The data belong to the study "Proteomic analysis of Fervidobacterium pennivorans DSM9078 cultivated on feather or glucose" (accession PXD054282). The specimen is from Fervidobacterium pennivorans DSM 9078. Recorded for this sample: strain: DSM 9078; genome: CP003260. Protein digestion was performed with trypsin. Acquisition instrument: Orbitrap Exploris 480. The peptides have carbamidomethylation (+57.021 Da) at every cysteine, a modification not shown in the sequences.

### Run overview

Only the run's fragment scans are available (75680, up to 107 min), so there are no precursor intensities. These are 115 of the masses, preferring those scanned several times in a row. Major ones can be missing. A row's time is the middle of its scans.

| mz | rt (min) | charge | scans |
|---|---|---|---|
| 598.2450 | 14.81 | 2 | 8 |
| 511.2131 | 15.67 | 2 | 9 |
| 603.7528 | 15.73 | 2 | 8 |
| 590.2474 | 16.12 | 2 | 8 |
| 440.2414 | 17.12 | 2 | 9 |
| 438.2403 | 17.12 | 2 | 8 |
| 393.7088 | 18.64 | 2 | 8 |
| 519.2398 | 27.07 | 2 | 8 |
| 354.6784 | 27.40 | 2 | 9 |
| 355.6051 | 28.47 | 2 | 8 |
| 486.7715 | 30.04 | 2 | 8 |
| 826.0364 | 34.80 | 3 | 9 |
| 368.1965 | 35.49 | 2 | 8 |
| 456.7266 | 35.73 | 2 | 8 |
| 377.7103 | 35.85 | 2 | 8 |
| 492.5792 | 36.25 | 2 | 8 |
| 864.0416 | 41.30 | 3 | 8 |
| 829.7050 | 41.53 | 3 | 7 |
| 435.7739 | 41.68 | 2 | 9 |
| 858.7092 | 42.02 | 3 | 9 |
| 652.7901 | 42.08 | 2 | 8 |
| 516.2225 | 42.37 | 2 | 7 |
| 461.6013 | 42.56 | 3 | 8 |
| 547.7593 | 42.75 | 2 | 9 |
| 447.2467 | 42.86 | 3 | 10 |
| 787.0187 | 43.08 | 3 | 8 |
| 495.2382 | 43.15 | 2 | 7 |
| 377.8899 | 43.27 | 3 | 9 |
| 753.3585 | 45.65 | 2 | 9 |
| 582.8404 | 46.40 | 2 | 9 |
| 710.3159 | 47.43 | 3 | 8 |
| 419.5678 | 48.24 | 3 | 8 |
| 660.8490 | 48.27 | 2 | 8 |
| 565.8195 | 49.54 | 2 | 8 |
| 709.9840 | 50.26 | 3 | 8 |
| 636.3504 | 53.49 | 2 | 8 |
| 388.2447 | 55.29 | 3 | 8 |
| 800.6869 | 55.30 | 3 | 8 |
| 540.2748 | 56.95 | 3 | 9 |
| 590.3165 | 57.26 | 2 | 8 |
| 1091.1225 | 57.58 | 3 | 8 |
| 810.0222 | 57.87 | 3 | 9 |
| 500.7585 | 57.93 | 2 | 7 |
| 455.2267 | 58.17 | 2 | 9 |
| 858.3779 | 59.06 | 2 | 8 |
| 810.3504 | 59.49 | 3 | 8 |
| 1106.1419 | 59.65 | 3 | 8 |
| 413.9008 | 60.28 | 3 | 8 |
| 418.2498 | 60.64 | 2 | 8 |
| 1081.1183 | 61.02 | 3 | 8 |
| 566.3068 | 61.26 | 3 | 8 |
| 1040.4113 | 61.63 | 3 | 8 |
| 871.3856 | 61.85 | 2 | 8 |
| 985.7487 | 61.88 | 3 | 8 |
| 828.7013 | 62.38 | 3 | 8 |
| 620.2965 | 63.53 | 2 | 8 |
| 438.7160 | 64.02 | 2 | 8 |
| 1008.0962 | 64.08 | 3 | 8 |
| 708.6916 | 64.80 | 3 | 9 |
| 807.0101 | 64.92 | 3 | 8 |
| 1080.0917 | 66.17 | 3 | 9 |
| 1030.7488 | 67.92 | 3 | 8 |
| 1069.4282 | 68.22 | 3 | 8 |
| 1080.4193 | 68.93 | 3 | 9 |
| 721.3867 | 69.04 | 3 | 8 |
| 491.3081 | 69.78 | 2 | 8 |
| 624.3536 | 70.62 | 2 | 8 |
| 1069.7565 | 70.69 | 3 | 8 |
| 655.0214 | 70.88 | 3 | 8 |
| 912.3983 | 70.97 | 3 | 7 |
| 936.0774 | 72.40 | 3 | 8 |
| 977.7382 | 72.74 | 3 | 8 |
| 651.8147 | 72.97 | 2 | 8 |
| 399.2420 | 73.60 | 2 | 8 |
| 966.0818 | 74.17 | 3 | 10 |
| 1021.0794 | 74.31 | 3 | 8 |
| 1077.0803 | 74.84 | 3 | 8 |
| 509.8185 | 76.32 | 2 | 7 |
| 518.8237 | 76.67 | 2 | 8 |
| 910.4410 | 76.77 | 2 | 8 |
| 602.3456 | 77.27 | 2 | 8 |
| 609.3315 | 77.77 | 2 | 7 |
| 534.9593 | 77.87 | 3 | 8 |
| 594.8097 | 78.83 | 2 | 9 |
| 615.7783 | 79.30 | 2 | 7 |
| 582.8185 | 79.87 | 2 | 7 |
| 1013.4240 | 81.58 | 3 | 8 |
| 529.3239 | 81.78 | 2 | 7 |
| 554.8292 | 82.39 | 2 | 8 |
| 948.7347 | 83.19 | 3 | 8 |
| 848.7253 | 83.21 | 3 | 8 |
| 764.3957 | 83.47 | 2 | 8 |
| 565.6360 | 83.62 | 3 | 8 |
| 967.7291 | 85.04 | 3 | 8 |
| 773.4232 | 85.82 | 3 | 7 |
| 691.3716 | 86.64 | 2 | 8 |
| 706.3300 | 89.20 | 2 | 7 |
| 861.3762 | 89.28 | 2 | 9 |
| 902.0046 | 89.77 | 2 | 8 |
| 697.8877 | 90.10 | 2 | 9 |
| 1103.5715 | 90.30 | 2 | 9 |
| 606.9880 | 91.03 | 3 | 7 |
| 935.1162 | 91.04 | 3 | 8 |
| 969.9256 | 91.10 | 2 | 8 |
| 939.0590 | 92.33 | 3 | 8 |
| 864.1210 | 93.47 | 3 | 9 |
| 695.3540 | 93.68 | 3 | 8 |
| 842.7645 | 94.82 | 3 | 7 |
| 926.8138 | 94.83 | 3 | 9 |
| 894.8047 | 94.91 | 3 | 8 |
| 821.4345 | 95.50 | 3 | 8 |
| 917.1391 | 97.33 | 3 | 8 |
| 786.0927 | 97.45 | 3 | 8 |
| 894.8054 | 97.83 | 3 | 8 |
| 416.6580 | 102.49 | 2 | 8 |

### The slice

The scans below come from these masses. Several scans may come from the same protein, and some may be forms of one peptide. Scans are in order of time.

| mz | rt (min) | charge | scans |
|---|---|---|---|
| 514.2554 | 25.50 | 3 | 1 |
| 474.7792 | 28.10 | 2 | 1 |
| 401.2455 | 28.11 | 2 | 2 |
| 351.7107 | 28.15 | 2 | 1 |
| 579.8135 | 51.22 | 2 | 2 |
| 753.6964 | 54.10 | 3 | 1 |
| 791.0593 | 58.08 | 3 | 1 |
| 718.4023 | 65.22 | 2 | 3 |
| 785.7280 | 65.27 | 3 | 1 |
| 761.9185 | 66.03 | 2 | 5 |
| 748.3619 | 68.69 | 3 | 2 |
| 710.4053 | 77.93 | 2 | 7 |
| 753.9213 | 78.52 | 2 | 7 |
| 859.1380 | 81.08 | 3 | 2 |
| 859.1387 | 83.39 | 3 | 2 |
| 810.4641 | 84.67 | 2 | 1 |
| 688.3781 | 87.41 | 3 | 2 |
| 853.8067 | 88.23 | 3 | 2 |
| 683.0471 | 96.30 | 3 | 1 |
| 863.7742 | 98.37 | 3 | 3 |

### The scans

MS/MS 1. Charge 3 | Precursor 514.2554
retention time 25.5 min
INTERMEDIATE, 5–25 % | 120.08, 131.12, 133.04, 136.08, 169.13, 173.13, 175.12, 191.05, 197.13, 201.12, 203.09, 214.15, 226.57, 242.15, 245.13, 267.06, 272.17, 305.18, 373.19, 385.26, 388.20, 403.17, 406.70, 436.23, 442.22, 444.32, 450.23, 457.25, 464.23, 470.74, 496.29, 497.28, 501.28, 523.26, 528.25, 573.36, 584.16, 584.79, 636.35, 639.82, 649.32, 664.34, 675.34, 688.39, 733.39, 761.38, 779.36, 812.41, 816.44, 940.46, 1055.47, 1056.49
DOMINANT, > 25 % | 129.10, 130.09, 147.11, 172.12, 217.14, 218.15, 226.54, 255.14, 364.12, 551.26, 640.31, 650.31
Matches:
- MLQIDGAHNANASAK (99%)
Fragment ions:
ion	m/z
y1-18	129.10
y1-17	130.09
y1	147.11
y2-17	201.12
a2	217.14
y2	218.15
b2	245.13
y3	305.18
b3	373.19
y8^2+	406.70
y9^2+	442.22
y10^2+	470.74
y11^2+	528.25
y12^2+	584.79
y13-18^2+	639.82
b6-18	640.31
y7	675.34
y8	812.41
y10	940.46
y11	1055.47

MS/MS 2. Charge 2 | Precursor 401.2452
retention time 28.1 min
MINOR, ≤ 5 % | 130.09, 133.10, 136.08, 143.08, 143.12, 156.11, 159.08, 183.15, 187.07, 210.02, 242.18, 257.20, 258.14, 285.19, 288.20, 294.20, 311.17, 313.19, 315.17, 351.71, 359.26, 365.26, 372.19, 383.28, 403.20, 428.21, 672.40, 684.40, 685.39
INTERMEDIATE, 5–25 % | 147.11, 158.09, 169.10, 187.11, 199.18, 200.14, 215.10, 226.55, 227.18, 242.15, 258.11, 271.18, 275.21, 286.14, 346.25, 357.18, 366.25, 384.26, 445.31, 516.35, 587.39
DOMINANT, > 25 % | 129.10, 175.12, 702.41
Matches:
- VDAAVAKK (99%)
Fragment ions:
ion	m/z
y1-18	129.10
y1-17	130.09
y1	147.11
a2	187.11
b2	215.10
int AAV	242.15
y2-18	257.20
int DAA	258.11
y2	275.21
b3	286.14
y6^2+	294.20
int AAVA	313.19
y3	346.25
y7^2+	351.71
b4	357.18
y4	445.31
y5	516.35
y6	587.39
y7-18	684.40
y7-17	685.39
y7	702.41

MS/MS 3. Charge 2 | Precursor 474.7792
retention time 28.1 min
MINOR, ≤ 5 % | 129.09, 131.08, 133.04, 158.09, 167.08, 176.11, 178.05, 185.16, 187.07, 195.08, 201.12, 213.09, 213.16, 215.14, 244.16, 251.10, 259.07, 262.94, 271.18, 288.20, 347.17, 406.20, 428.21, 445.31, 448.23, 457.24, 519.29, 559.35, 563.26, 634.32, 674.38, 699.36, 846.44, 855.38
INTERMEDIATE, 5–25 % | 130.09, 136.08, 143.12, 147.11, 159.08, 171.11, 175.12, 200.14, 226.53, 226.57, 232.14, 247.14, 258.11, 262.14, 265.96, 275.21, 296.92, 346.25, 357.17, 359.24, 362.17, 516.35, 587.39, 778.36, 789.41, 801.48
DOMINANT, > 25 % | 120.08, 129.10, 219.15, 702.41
Relative to scan 2, the neutral mass is about 147.07 Da heavier. Shared peaks include that scan's y1, y2, y3, y4, y5, y6 and y7. Moved by the same mass: scan 2's b2 to 362.17 (b3 here).
Matches:
- FVDAAVAKK (99%)
Fragment ions:
ion	m/z
F immonium	120.08
y1-18	129.10
y1-17	130.09
int AV-28	143.12
y1	147.11
int DA-28	159.08
int AV	171.11
int DA	187.07
int AK	200.14
a2	219.15
b2	247.14
int DAA	258.11
y2	275.21
y3	346.25
int VDAA	357.17
b3	362.17
y4	445.31
y5	516.35
y6	587.39
y7	702.41
y8	801.48

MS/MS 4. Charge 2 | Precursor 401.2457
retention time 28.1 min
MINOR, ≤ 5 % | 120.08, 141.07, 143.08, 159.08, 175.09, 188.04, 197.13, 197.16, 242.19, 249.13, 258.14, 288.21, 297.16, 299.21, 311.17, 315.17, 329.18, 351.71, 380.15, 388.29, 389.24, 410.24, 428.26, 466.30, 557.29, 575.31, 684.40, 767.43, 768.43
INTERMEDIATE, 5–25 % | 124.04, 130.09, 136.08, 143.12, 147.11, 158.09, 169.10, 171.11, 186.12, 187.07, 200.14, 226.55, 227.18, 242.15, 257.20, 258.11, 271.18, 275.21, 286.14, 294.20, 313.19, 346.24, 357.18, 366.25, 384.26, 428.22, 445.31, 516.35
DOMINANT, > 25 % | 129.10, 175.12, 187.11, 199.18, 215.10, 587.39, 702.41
The same precursor as scan 2 and at about the same time. Recurring here: that scan's y2, y3, y4, y5, y6, y6^2+, y7 and y7^2+.
Matches:
- VDAAVAKK (99%)
Fragment ions:
ion	m/z
y1-18	129.10
y1-17	130.09
int AA	143.08
int AV-28	143.12
y1	147.11
int AV	171.11
a2	187.11
int AK	200.14
b2	215.10
int AAV	242.15
y2-18	257.20
int DAA	258.11
a3	258.14
y2	275.21
b3	286.14
y6^2+	294.20
int VAK	299.21
int AAVA	313.19
a4	329.18
y3	346.24
y7^2+	351.71
b4	357.18
y4	445.31
y5	516.35
y6	587.39
y7-18	684.40
y7	702.41

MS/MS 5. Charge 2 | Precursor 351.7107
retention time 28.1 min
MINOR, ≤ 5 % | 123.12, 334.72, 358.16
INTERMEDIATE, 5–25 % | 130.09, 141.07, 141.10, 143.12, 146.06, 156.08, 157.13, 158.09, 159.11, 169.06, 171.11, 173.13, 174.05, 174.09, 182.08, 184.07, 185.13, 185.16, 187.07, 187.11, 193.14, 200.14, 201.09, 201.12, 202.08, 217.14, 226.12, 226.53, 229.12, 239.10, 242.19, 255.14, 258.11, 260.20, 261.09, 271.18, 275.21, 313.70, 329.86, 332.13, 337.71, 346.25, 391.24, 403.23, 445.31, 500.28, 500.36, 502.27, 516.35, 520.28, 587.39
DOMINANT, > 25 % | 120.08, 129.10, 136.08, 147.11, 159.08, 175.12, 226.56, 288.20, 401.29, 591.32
Relative to scan 2, the neutral mass is about 99.07 Da lighter. Recurring here: scan 2's y1, y2, y3, y4, y5 and y6. Moved by the same mass: scan 2's b3 to 187.07 (b2 here), b4 to 258.11 (b3 here).
Matches:
- DAAVAKK (99%)
Fragment ions:
ion	m/z
y1-18	129.10
y1-17	130.09
y1	147.11
a2	159.08
b2-18	169.06
b2	187.07
b3	258.11
y2	275.21
y3	346.25
y4	445.31
y5	516.35
y6	587.39

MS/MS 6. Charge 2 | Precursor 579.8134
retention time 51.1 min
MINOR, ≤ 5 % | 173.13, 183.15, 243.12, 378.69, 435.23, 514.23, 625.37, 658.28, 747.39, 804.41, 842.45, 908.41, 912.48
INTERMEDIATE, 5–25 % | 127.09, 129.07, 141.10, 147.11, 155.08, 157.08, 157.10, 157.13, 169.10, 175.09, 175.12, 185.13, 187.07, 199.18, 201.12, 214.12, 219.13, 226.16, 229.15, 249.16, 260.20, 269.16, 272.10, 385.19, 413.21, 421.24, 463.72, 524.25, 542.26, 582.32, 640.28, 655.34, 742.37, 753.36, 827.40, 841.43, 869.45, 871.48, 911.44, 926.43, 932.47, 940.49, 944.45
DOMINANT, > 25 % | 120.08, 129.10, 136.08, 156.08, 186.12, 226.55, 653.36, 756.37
Matches:
- VGMPKENIALS (99%)
Fragment ions:
ion	m/z
a2	129.10
b2	157.10
y2-18	201.12
y2	219.13
b7^2+	378.69
b4	385.19
b8^2+	435.23
b7	756.37
b8	869.45
y8	871.48
b9	940.49

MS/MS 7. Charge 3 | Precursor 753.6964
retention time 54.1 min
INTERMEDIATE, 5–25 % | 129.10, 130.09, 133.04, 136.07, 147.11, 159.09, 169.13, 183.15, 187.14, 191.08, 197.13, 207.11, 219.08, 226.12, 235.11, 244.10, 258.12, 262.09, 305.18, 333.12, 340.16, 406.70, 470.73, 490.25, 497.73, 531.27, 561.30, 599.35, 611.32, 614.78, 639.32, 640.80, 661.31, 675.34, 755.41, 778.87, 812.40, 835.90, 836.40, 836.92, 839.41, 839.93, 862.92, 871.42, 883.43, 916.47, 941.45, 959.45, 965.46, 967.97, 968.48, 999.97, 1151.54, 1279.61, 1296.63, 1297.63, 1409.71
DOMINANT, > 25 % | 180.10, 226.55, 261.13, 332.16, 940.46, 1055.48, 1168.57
Against scan 1, this peptide measures about 718.32 Da heavier. Shared peaks include that scan's y1, y3, y7, y8, y8^2+, y10, y10^2+ and y11.
Matches:
- IM(+15.99)AWANM(+15.99)LQIDGAHNANASAK (99%)
Fragment ions:
ion	m/z
y1-18	129.10
y1-17	130.09
y1	147.11
W immonium	159.09
y4-17^2+	180.10
int M(+15.99)A-28	191.08
b2-64	197.13
int M(+15.99)A	219.08
int AW	258.12
b2	261.13
int NM(+15.99)	262.09
y3	305.18
b3	332.16
int ANM(+15.99)	333.12
y8^2+	406.70
y10^2+	470.73
y5	490.25
y6	561.30
y7	675.34
y15^2+	778.87
y8	812.40
y16^2+	835.90
y16^2+ M+1	836.40
y17-64^2+	839.41
y17-17^2+	862.92
y17^2+	871.42
y9	883.43
y10	940.46
y19^2+	999.97
y11	1055.48
y12-17	1151.54
y12	1168.57
y13-17	1279.61
y13	1296.63
y13 M+1	1297.63
y14	1409.71

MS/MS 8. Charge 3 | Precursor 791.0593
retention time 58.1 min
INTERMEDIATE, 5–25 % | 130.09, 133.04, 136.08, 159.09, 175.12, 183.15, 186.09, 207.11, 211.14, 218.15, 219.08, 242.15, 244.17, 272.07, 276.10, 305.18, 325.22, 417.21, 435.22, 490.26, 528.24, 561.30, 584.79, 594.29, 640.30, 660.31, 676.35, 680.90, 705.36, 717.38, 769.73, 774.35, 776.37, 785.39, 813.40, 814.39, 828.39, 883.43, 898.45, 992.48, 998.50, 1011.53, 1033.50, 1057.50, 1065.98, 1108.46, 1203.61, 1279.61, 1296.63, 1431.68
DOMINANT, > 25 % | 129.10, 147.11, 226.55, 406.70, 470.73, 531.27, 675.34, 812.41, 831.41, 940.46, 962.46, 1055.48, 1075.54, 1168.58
Compared with scan 7, this peptide measures about 112.09 Da heavier. Shared peaks include that scan's y8, y8^2+, y9, y10, y10^2+, y11, y12 and y13.
Matches:
- KIM(+15.99)AWANMLQIDGAHNANASAK (99%)
Fragment ions:
ion	m/z
y1-18	129.10
y1-17	130.09
y1	147.11
W immonium	159.09
int AN	186.09
y2	218.15
int M(+15.99)A	219.08
int LQ	242.15
y3	305.18
b3-64	325.22
y8^2+	406.70
y10^2+	470.73
y5	490.26
y11^2+	528.24
y6	561.30
y12^2+	584.79
y13-17^2+	640.30
y7	675.34
y14^2+	705.36
b6	717.38
prec-17^3+	785.39
y8	812.41
b7-18	813.40
b7-17	814.39
b7	831.41
y9	883.43
y10	940.46
b8	962.46
b18^2+	998.50
y11	1055.48
b9	1075.54
y12	1168.58
b10	1203.61
y13-17	1279.61
y13	1296.63

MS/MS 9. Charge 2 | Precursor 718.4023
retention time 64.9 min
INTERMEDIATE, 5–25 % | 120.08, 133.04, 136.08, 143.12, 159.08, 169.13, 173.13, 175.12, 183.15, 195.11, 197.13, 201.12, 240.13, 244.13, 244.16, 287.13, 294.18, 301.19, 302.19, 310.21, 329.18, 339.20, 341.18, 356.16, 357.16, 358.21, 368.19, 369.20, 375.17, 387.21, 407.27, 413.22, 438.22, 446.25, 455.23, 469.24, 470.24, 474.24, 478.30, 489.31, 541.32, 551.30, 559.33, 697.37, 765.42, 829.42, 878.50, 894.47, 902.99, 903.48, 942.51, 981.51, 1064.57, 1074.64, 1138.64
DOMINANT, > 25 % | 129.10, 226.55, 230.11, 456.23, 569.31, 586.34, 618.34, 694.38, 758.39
Matches:
- TVPPVIAPLPEM(+15.99)R (95%)
Fragment ions:
ion	m/z
a2	173.13
y1	175.12
b2	201.12
int VPP	294.18
int PVI	310.21
int PPVI	407.27
int PPVIA	478.30
y11-64^2+	586.34
y11^2+	618.34
y6-64	694.38
y6	758.39
y7-64	765.42
y7	829.42
y8	942.51
y10	1138.64

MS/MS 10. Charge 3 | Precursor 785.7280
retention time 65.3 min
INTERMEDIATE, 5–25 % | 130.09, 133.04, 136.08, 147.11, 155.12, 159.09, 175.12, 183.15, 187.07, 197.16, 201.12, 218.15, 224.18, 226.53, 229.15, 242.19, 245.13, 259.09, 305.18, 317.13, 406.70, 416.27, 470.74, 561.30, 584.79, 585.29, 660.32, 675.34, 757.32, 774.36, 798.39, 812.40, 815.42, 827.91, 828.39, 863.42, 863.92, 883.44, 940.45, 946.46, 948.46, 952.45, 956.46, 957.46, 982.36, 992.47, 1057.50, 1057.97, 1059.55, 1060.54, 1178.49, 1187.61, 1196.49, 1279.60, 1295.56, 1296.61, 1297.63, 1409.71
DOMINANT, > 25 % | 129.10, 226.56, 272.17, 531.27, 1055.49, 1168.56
Compared with scan 8, the neutral mass is about 15.99 Da lighter. Recurring here: that scan's y8^2+, y9, y10, y10^2+, y11, y12, y12^2+ and y13. Shifted by that mass: scan 8's b7 to 815.42, b8 to 946.46, b9 to 1059.55, b10 to 1187.61.
Matches:
- KIMAWANMLQIDGAHNANASAK (99%)
Fragment ions:
ion	m/z
y1-18	129.10
y1-17	130.09
y1	147.11
W immonium	159.09
y2-17	201.12
y2	218.15
b2-18	224.18
b2	242.19
int IM	245.13
y3	305.18
int ANM	317.13
y8^2+	406.70
y10^2+	470.74
y6	561.30
y12^2+	584.79
y12^2+ M+1	585.29
y7	675.34
b7-17	798.39
y8	812.40
b7	815.42
y16^2+	827.91
y17^2+	863.42
y17^2+ M+1	863.92
y9	883.44
y10	940.45
b8	946.46
y18^2+	956.46
y11	1055.49
y20^2+	1057.50
b9	1059.55
y12	1168.56
b10	1187.61
y13-17	1279.60
y13	1296.61
y14	1409.71

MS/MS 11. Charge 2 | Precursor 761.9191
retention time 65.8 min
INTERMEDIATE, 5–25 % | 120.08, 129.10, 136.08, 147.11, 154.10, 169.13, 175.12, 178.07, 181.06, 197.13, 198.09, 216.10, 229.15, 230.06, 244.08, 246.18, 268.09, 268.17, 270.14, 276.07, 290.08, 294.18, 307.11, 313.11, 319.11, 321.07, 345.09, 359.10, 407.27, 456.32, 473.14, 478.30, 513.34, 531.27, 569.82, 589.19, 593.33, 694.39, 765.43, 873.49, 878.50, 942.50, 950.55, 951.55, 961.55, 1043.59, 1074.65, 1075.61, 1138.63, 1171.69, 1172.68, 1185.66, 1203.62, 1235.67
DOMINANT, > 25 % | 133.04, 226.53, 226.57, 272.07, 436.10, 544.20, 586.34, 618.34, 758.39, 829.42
Against scan 9, this peptide measures about 87.03 Da heavier. The peaks in common include that scan's y1, y6, y7, y8, y10 and y11^2+.
Matches:
- STVPPVIAPLPEM(+15.99)R (80%)
Fragment ions:
ion	m/z
y1	175.12
b3-18	270.14
int VPP	294.18
int PPVI	407.27
int PPVIA	478.30
y10^2+	569.82
y11-64^2+	586.34
y11^2+	618.34
y6-64	694.39
y6	758.39
y7	829.42
y8	942.50
y10	1138.63
y11-64	1171.69
y11	1235.67

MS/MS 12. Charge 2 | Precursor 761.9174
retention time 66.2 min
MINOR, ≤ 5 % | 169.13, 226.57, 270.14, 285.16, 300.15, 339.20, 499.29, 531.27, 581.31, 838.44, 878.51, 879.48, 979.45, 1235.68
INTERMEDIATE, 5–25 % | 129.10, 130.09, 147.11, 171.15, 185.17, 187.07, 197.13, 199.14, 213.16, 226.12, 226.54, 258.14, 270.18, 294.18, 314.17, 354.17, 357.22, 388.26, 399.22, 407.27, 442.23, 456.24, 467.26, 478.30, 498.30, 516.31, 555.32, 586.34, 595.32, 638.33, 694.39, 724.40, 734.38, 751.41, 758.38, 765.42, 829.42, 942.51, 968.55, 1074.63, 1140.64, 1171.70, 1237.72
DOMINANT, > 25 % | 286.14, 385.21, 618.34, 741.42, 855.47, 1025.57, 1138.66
Matches:
- STVPPVIAPLPEM(+15.99)R (40%)
Fragment ions:
ion	m/z
b3-18	270.14
a4	357.22
b4	385.21
y11-64^2+	586.34
y11^2+	618.34
y6	758.38
y7-64	765.42
y7	829.42
y8-64	878.51
y8	942.51
y10-64	1074.63
y11	1235.68

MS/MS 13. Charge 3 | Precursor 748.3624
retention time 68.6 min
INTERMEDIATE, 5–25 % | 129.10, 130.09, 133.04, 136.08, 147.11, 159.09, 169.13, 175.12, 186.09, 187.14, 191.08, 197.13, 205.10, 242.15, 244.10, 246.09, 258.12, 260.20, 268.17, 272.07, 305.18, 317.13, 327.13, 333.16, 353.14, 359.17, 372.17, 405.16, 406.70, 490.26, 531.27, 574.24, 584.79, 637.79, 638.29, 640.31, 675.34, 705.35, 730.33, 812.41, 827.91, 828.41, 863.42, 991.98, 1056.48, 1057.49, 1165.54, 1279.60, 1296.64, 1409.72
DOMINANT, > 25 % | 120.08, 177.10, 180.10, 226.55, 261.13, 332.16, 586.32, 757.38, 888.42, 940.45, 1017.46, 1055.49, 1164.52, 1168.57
Compared with scan 7, this peptide measures about 16.00 Da lighter. The peaks in common include scan 7's y7, y8, y8^2+, y10, y11, y12, y13 and y14. Moved by the same mass, divided by the ion's charge: that scan's y16^2+ to 827.91, y17^2+ to 863.42, y19^2+ to 991.98.
Matches:
- IM(+15.99)AWANMLQIDGAHNANASAK (99%)
Fragment ions:
ion	m/z
y1-18	129.10
y1-17	130.09
y1	147.11
W immonium	159.09
y4-17^2+	180.10
int AN	186.09
b2-64	197.13
int LQ	242.15
int NM	246.09
int AW	258.12
b2	261.13
b3-64	268.17
y3	305.18
int ANM	317.13
b3	332.16
int NML	359.17
int WAN	372.17
int M(+15.99)AW	405.16
y8^2+	406.70
y5	490.26
y12^2+	584.79
y13-17^2+	640.31
y7	675.34
y14^2+	705.35
y8	812.41
y16^2+	827.91
y16^2+ M+1	828.41
y17^2+	863.42
y10	940.45
y19^2+	991.98
y11	1055.49
y20-18^2+	1056.48
b9-18	1057.49
y12	1168.57
y13-17	1279.60
y13	1296.64
y14	1409.72

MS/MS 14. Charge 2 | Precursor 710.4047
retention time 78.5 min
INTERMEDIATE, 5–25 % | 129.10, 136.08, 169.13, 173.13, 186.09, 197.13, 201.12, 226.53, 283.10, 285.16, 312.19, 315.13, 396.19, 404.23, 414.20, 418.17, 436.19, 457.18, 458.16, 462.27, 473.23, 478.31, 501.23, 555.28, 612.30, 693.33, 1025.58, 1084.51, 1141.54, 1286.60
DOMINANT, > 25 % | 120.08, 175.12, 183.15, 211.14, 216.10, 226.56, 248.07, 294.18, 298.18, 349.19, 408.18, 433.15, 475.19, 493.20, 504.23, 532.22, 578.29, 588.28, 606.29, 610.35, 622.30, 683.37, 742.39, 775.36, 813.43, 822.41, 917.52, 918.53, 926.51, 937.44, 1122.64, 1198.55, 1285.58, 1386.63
Compared with scan 9, this peptide measures about 16.00 Da lighter. The peaks in common include scan 9's b2 and y1. Shifted by that mass, divided by the ion's charge: that scan's y6 to 742.39, y7 to 813.43, y8 to 926.51, y10 to 1122.64, y11^2+ to 610.35.
Matches:
- TVPPVIAPLPEMR (99%)
Fragment ions:
ion	m/z
a2	173.13
y1	175.12
b2	201.12
b3	298.18
y3-17	418.17
y11^2+	610.35
y6	742.39
y7	813.43
y8	926.51
y9	1025.58
y10	1122.64

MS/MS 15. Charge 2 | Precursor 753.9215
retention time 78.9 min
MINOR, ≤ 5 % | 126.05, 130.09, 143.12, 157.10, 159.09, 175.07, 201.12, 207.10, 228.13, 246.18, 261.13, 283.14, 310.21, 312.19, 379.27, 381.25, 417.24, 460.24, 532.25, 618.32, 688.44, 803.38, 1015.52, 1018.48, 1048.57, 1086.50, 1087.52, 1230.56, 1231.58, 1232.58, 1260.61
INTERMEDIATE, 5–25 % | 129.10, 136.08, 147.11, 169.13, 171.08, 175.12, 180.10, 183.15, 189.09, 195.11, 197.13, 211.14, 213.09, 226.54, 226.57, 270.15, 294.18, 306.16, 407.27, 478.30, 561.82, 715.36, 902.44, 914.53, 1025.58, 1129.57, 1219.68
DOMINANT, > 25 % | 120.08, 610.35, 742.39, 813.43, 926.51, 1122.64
Compared with scan 14, this peptide measures about 87.03 Da heavier. Recurring here: scan 14's y1, y6, y7, y8, y9, y10 and y11^2+.
Matches:
- STVPPVIAPLPEMR (99%)
Fragment ions:
ion	m/z
int VP-28	169.13
b2-18	171.08
y1	175.12
int PL-28	183.15
b2	189.09
int PP	195.11
int VP	197.13
int TV	201.12
int PL	211.14
b3-18	270.15
int VPP	294.18
y2	306.16
int PVI	310.21
int PVIA	381.25
int PPVI	407.27
int PPVIA	478.30
y4	532.25
y10^2+	561.82
y11^2+	610.35
y6	742.39
y7	813.43
y8	926.51
y9	1025.58
y10	1122.64
y11	1219.68

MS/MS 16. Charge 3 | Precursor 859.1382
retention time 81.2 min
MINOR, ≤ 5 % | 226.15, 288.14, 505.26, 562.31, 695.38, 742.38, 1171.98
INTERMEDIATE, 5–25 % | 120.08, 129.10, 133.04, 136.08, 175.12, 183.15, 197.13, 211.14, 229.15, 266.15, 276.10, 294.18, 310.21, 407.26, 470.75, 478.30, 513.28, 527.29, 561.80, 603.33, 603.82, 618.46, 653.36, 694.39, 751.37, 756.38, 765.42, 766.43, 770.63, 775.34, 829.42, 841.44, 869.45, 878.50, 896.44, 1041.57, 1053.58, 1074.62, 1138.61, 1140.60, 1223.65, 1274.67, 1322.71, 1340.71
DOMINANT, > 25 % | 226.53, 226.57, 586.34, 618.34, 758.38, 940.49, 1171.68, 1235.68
Relative to scan 9, this peptide measures about 1139.60 Da heavier. The peaks in common include scan 9's y1, y6, y7, y10 and y11^2+. Shifted by that mass: scan 9's b2 to 1340.71 (b13 here).
Matches:
- VGMPKENIALSTVPPVIAPLPEM(+15.99)R (99%)
Fragment ions:
ion	m/z
a2	129.10
y1	175.12
int PL-28	183.15
int VP	197.13
int PL	211.14
int PK	226.15
b3	288.14
int VPP	294.18
int PVI	310.21
int PPVI	407.26
b9^2+	470.75
int PPVIA	478.30
b5	513.28
b10^2+	527.29
b11-18^2+	561.80
b11-17^2+	562.31
y11-64^2+	586.34
y11^2+	618.34
int PKENIA	653.36
y6-64	694.39
b7	756.38
y6	758.38
y7	829.42
b8	869.45
y8-64	878.50
b9	940.49
y9	1041.57
b10	1053.58
y10-64	1074.62
y10	1138.61
b11	1140.60
y11-64	1171.68
b12-18	1223.65
y11	1235.68
b13-18	1322.71
b13	1340.71

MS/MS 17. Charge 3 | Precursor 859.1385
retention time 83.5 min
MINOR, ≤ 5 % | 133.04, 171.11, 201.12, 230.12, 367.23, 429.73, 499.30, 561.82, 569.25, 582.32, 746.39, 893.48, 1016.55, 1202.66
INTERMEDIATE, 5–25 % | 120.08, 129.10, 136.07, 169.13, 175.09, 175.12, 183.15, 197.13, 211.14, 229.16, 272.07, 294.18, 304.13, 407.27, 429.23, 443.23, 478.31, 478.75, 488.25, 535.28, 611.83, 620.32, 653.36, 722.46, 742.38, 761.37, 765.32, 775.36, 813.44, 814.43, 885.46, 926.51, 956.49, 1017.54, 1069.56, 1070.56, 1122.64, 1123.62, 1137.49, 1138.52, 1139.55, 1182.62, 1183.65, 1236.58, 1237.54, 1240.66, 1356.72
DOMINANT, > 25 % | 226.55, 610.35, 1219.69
Compared with scan 15, the neutral mass is about 1068.57 Da heavier. Shared peaks include scan 15's y1, y6, y7, y8, y10, y10^2+, y11 and y11^2+.
Matches:
- VGM(+15.99)PKENIALSTVPPVIAPLPEMR (90%)
Fragment ions:
ion	m/z
a2	129.10
int VP-28	169.13
y1	175.12
int PL-28	183.15
int VP	197.13
int LS	201.12
int PL	211.14
int VPP	294.18
b3	304.13
int PPVI	407.27
b8^2+	443.23
b9^2+	478.75
b10^2+	535.28
y10^2+	561.82
y11^2+	610.35
b12-18^2+	620.32
int PKENIA	653.36
y6	742.38
y7	813.44
b8	885.46
y8	926.51
b9	956.49
b10	1069.56
y10	1122.64
y11-17	1202.66
y11	1219.69
b13	1356.72

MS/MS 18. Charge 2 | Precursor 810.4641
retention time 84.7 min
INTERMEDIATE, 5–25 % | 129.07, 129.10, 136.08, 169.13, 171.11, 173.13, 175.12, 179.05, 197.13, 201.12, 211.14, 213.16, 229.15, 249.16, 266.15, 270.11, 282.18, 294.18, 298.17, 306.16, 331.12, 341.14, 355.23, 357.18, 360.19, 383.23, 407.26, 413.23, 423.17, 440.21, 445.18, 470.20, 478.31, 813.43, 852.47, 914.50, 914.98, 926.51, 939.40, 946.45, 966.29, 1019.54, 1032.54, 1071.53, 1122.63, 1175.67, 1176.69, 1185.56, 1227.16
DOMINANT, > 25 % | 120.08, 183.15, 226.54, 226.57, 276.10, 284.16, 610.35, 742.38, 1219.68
Against scan 15, this peptide measures about 113.09 Da heavier. Recurring here: that scan's y1, y2, y6, y7, y8, y10, y11 and y11^2+.
Matches:
- LSTVPPVIAPLPEMR (99%)
Fragment ions:
ion	m/z
a2	173.13
y1	175.12
b2	201.12
int IAP	282.18
b3-18	284.16
int VPP	294.18
int TVP	298.17
y2	306.16
b4-18	383.23
int PPVI	407.26
int PPVIA	478.31
y11^2+	610.35
y6	742.38
y7	813.43
y8	926.51
y10	1122.63
y11	1219.68

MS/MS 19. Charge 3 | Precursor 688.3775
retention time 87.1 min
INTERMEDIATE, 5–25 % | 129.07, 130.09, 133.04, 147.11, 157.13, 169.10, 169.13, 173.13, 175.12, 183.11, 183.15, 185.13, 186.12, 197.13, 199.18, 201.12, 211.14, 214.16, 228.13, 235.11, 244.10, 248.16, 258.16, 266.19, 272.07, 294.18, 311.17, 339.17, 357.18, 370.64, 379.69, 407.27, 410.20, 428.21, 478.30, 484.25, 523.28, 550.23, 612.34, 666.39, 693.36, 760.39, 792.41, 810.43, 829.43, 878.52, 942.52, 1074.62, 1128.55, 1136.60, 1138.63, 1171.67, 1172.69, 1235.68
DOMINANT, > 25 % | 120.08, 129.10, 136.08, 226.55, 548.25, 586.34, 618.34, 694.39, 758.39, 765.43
Relative to scan 16, this peptide measures about 512.28 Da lighter. The peaks in common include scan 16's y1, y6, y7, y10, y11 and y11^2+. Moved by the same mass: scan 16's b7 to 244.10 (b2 here), b8 to 357.18 (b3 here), b9 to 428.21 (b4 here).
Matches:
- ENIALSTVPPVIAPLPEM(+15.99)R (99%)
Fragment ions:
ion	m/z
y1	175.12
b2	244.10
y2-64	258.16
int VPP	294.18
b3-18	339.17
b3	357.18
y6^2+	379.69
int PPVI	407.27
b4-18	410.20
b4	428.21
int PPVIA	478.30
y4-64	484.25
b5-18	523.28
y4	548.25
y11-64^2+	586.34
y11^2+	618.34
y6-64	694.39
y6	758.39
y7-64	765.43
b8-18	810.43
y7	829.43
y8	942.52
y10	1138.63
y11	1235.68

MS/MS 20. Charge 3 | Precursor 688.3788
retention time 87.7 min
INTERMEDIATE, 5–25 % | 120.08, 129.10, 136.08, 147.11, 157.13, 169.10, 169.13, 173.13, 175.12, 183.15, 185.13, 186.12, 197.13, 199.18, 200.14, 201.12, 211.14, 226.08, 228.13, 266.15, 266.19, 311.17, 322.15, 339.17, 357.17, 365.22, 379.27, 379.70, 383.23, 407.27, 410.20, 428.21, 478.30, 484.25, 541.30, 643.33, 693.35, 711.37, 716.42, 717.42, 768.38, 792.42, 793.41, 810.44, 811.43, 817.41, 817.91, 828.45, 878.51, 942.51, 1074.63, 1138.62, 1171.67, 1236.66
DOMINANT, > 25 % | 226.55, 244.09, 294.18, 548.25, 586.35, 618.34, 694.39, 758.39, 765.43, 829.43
Same precursor as scan 19. The peaks in common include scan 19's y1, y4, y6, y6^2+, y7, y8, y10 and y11^2+.
Matches:
- ENIALSTVPPVIAPLPEM(+15.99)R (99%)
Fragment ions:
ion	m/z
y1	175.12
b2-18	226.08
b2	244.09
int VPP	294.18
y2	322.15
b3-18	339.17
b3	357.17
y6^2+	379.70
int PPVI	407.27
b4-18	410.20
b4	428.21
int PPVIA	478.30
y4-64	484.25
b5	541.30
y4	548.25
y11-64^2+	586.35
y11^2+	618.34
y5-18	643.33
y6-64	694.39
b7-18	711.37
y6	758.39
b8-18	810.44
b8-17	811.43
b8	828.45
y7	829.43
y8-64	878.51
y8	942.51
y10-64	1074.63
y10	1138.62

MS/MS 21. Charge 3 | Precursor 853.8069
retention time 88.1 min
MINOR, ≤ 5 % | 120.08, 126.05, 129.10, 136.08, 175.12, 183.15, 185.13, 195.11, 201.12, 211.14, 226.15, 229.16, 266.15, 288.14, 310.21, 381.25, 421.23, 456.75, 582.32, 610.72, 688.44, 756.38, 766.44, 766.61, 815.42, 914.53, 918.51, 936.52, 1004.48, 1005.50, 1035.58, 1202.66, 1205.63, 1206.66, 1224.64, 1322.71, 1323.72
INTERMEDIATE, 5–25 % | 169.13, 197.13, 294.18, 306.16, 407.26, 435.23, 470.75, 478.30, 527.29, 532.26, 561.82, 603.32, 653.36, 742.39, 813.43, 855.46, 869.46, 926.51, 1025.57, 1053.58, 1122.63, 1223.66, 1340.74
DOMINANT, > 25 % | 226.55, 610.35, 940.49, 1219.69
Against scan 16, the neutral mass is about 15.99 Da lighter. Recurring here: that scan's b7, b8, b9, b9^2+, b10, b10^2+, b13 and y1. Moved by the same mass: that scan's y6 to 742.39, y7 to 813.43, y9 to 1025.57, y10 to 1122.63, y11 to 1219.69.
Matches:
- VGMPKENIALSTVPPVIAPLPEMR (99%)
Fragment ions:
ion	m/z
a2	129.10
int VP-28	169.13
y1	175.12
int PL-28	183.15
int IA	185.13
int PP	195.11
int VP	197.13
int LS	201.12
int PL	211.14
int PK	226.15
b3	288.14
int VPP	294.18
y2	306.16
int PVI	310.21
int PVIA	381.25
int PPVI	407.26
b8^2+	435.23
b9^2+	470.75
int PPVIA	478.30
b10^2+	527.29
y4	532.26
y10^2+	561.82
int PKENI	582.32
y11^2+	610.35
int PKENIA	653.36
y6	742.39
b7	756.38
y7	813.43
b8	869.46
y8	926.51
b9	940.49
y9	1025.57
b10	1053.58
y10	1122.63
y11-17	1202.66
y11	1219.69
b12-18	1223.66
b12-17	1224.64
b13-18	1322.71
b13	1340.74

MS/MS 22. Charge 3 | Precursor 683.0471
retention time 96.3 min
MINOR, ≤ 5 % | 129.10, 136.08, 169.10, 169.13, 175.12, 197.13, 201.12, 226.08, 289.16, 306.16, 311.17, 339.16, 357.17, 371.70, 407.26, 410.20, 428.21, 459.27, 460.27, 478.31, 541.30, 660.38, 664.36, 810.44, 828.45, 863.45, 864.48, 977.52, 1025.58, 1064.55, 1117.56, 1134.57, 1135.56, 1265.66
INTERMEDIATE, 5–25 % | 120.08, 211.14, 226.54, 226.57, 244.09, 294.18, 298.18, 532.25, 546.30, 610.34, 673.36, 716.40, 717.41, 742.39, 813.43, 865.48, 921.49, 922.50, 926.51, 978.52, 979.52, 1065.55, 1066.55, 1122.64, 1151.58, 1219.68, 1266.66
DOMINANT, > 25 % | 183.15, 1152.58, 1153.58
Compared with scan 19, this peptide measures about 15.99 Da lighter. The peaks in common include scan 19's b2, b3, b4 and y1. Moved by the same mass, divided by the ion's charge: that scan's y4 to 532.25, y6 to 742.39, y6^2+ to 371.70, y7 to 813.43, y8 to 926.51.
Matches:
- ENIALSTVPPVIAPLPEMR (99%)
Fragment ions:
ion	m/z
y1	175.12
b2-18	226.08
b2	244.09
int VPP	294.18
int TVP	298.18
y2	306.16
b3-18	339.16
b3	357.17
y6^2+	371.70
int PPVI	407.26
b4-18	410.20
b4	428.21
y4	532.25
b5	541.30
y11^2+	610.34
y6	742.39
b8-18	810.44
y7	813.43
b8	828.45
y8	926.51
y9	1025.58
y10	1122.64
y11	1219.68

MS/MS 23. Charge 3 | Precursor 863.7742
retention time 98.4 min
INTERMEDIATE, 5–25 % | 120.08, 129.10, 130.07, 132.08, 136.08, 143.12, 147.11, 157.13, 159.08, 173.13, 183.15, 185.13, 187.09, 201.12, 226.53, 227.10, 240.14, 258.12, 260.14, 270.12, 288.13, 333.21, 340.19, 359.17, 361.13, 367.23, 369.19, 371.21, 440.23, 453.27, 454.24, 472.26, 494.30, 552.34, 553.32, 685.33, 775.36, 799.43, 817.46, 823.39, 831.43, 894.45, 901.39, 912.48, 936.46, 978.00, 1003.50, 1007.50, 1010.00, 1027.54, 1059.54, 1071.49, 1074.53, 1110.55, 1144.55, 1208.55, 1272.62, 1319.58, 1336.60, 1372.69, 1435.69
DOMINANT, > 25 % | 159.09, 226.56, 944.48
Matches:
- LAWTVMPELLVQHGINCM(+15.99)FSVK (99%)
Fragment ions:
ion	m/z
F immonium	120.08
y1-18	129.10
y1	147.11
a2	157.13
W immonium	159.09
int TV-28	173.13
b2	185.13
int TV	201.12
int PE	227.10
int AW	258.12
int WT-28	260.14
int WT-18	270.12
int WT	288.13
y3	333.21
int PEL	340.19
int AWT	359.17
b3	371.21
int PELL	453.27
b4-18	454.24
b4	472.26
int PELLV	552.34
b5-18	553.32
b7	799.43
y14^2+	831.43
y7	901.39
y16-64^2+	912.48
y16^2+	944.48
y17-64^2+	978.00
y9-64	1007.50
y17^2+	1010.00
y18^2+	1059.54
y9	1071.49
y10-64	1144.55
y10	1208.55
y11-64	1272.62
y11-17	1319.58
y11	1336.60
y12	1435.69

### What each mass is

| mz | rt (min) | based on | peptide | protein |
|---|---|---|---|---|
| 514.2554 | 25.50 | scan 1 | MLQIDGAHNANASAK | Cobalamin binding protein (H9UEU9) |
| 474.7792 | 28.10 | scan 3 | FVDAAVAKK | Cobalamin binding protein (H9UEU9) |
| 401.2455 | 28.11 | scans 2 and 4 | VDAAVAKK | Cobalamin binding protein (H9UEU9) |
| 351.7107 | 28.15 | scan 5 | DAAVAKK | Cobalamin binding protein (H9UEU9) |
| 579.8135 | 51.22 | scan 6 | VGMPKENIALS | Cobalamin binding protein (H9UEU9) |
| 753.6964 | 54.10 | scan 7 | IM(+15.99)AWANM(+15.99)LQIDGAHNANASAK | Cobalamin binding protein (H9UEU9) |
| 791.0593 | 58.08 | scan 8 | KIM(+15.99)AWANMLQIDGAHNANASAK | Cobalamin binding protein (H9UEU9) |
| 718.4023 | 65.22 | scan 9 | TVPPVIAPLPEM(+15.99)R | Cobalamin binding protein (H9UEU9) |
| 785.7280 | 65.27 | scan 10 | KIMAWANMLQIDGAHNANASAK | Cobalamin binding protein (H9UEU9) |
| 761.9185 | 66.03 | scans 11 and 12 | STVPPVIAPLPEM(+15.99)R (uncertain) | Cobalamin binding protein (H9UEU9), if the peptide is right |
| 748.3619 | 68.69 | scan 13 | IM(+15.99)AWANMLQIDGAHNANASAK | Cobalamin binding protein (H9UEU9) |
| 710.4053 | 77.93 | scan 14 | TVPPVIAPLPEMR | Cobalamin binding protein (H9UEU9) |
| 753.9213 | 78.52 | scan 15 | STVPPVIAPLPEMR | Cobalamin binding protein (H9UEU9) |
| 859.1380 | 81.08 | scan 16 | VGMPKENIALSTVPPVIAPLPEM(+15.99)R | Cobalamin binding protein (H9UEU9) |
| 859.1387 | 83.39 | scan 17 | VGM(+15.99)PKENIALSTVPPVIAPLPEMR | Cobalamin binding protein (H9UEU9) |
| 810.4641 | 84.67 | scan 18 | LSTVPPVIAPLPEMR | Cobalamin binding protein (H9UEU9) |
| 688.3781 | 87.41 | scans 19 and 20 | ENIALSTVPPVIAPLPEM(+15.99)R | Cobalamin binding protein (H9UEU9) |
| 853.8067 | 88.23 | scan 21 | VGMPKENIALSTVPPVIAPLPEMR | Cobalamin binding protein (H9UEU9) |
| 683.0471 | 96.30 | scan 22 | ENIALSTVPPVIAPLPEMR | Cobalamin binding protein (H9UEU9) |
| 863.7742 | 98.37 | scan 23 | LAWTVMPELLVQHGINCM(+15.99)FSVK | Cobalamin binding protein (H9UEU9) |

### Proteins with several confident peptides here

- Scans 1, 2, 3, 4, 5, 6, 7, 8, 9, 10, 13, 14, 15, 16, 17, 18, 19, 20, 21, 22 and 23: 13 peptides of Cobalamin binding protein (Ferpe_1994, H9UEU9). These scans cover residues 198-273 of its 732 residues. Scans 11 and 12 may belong here too.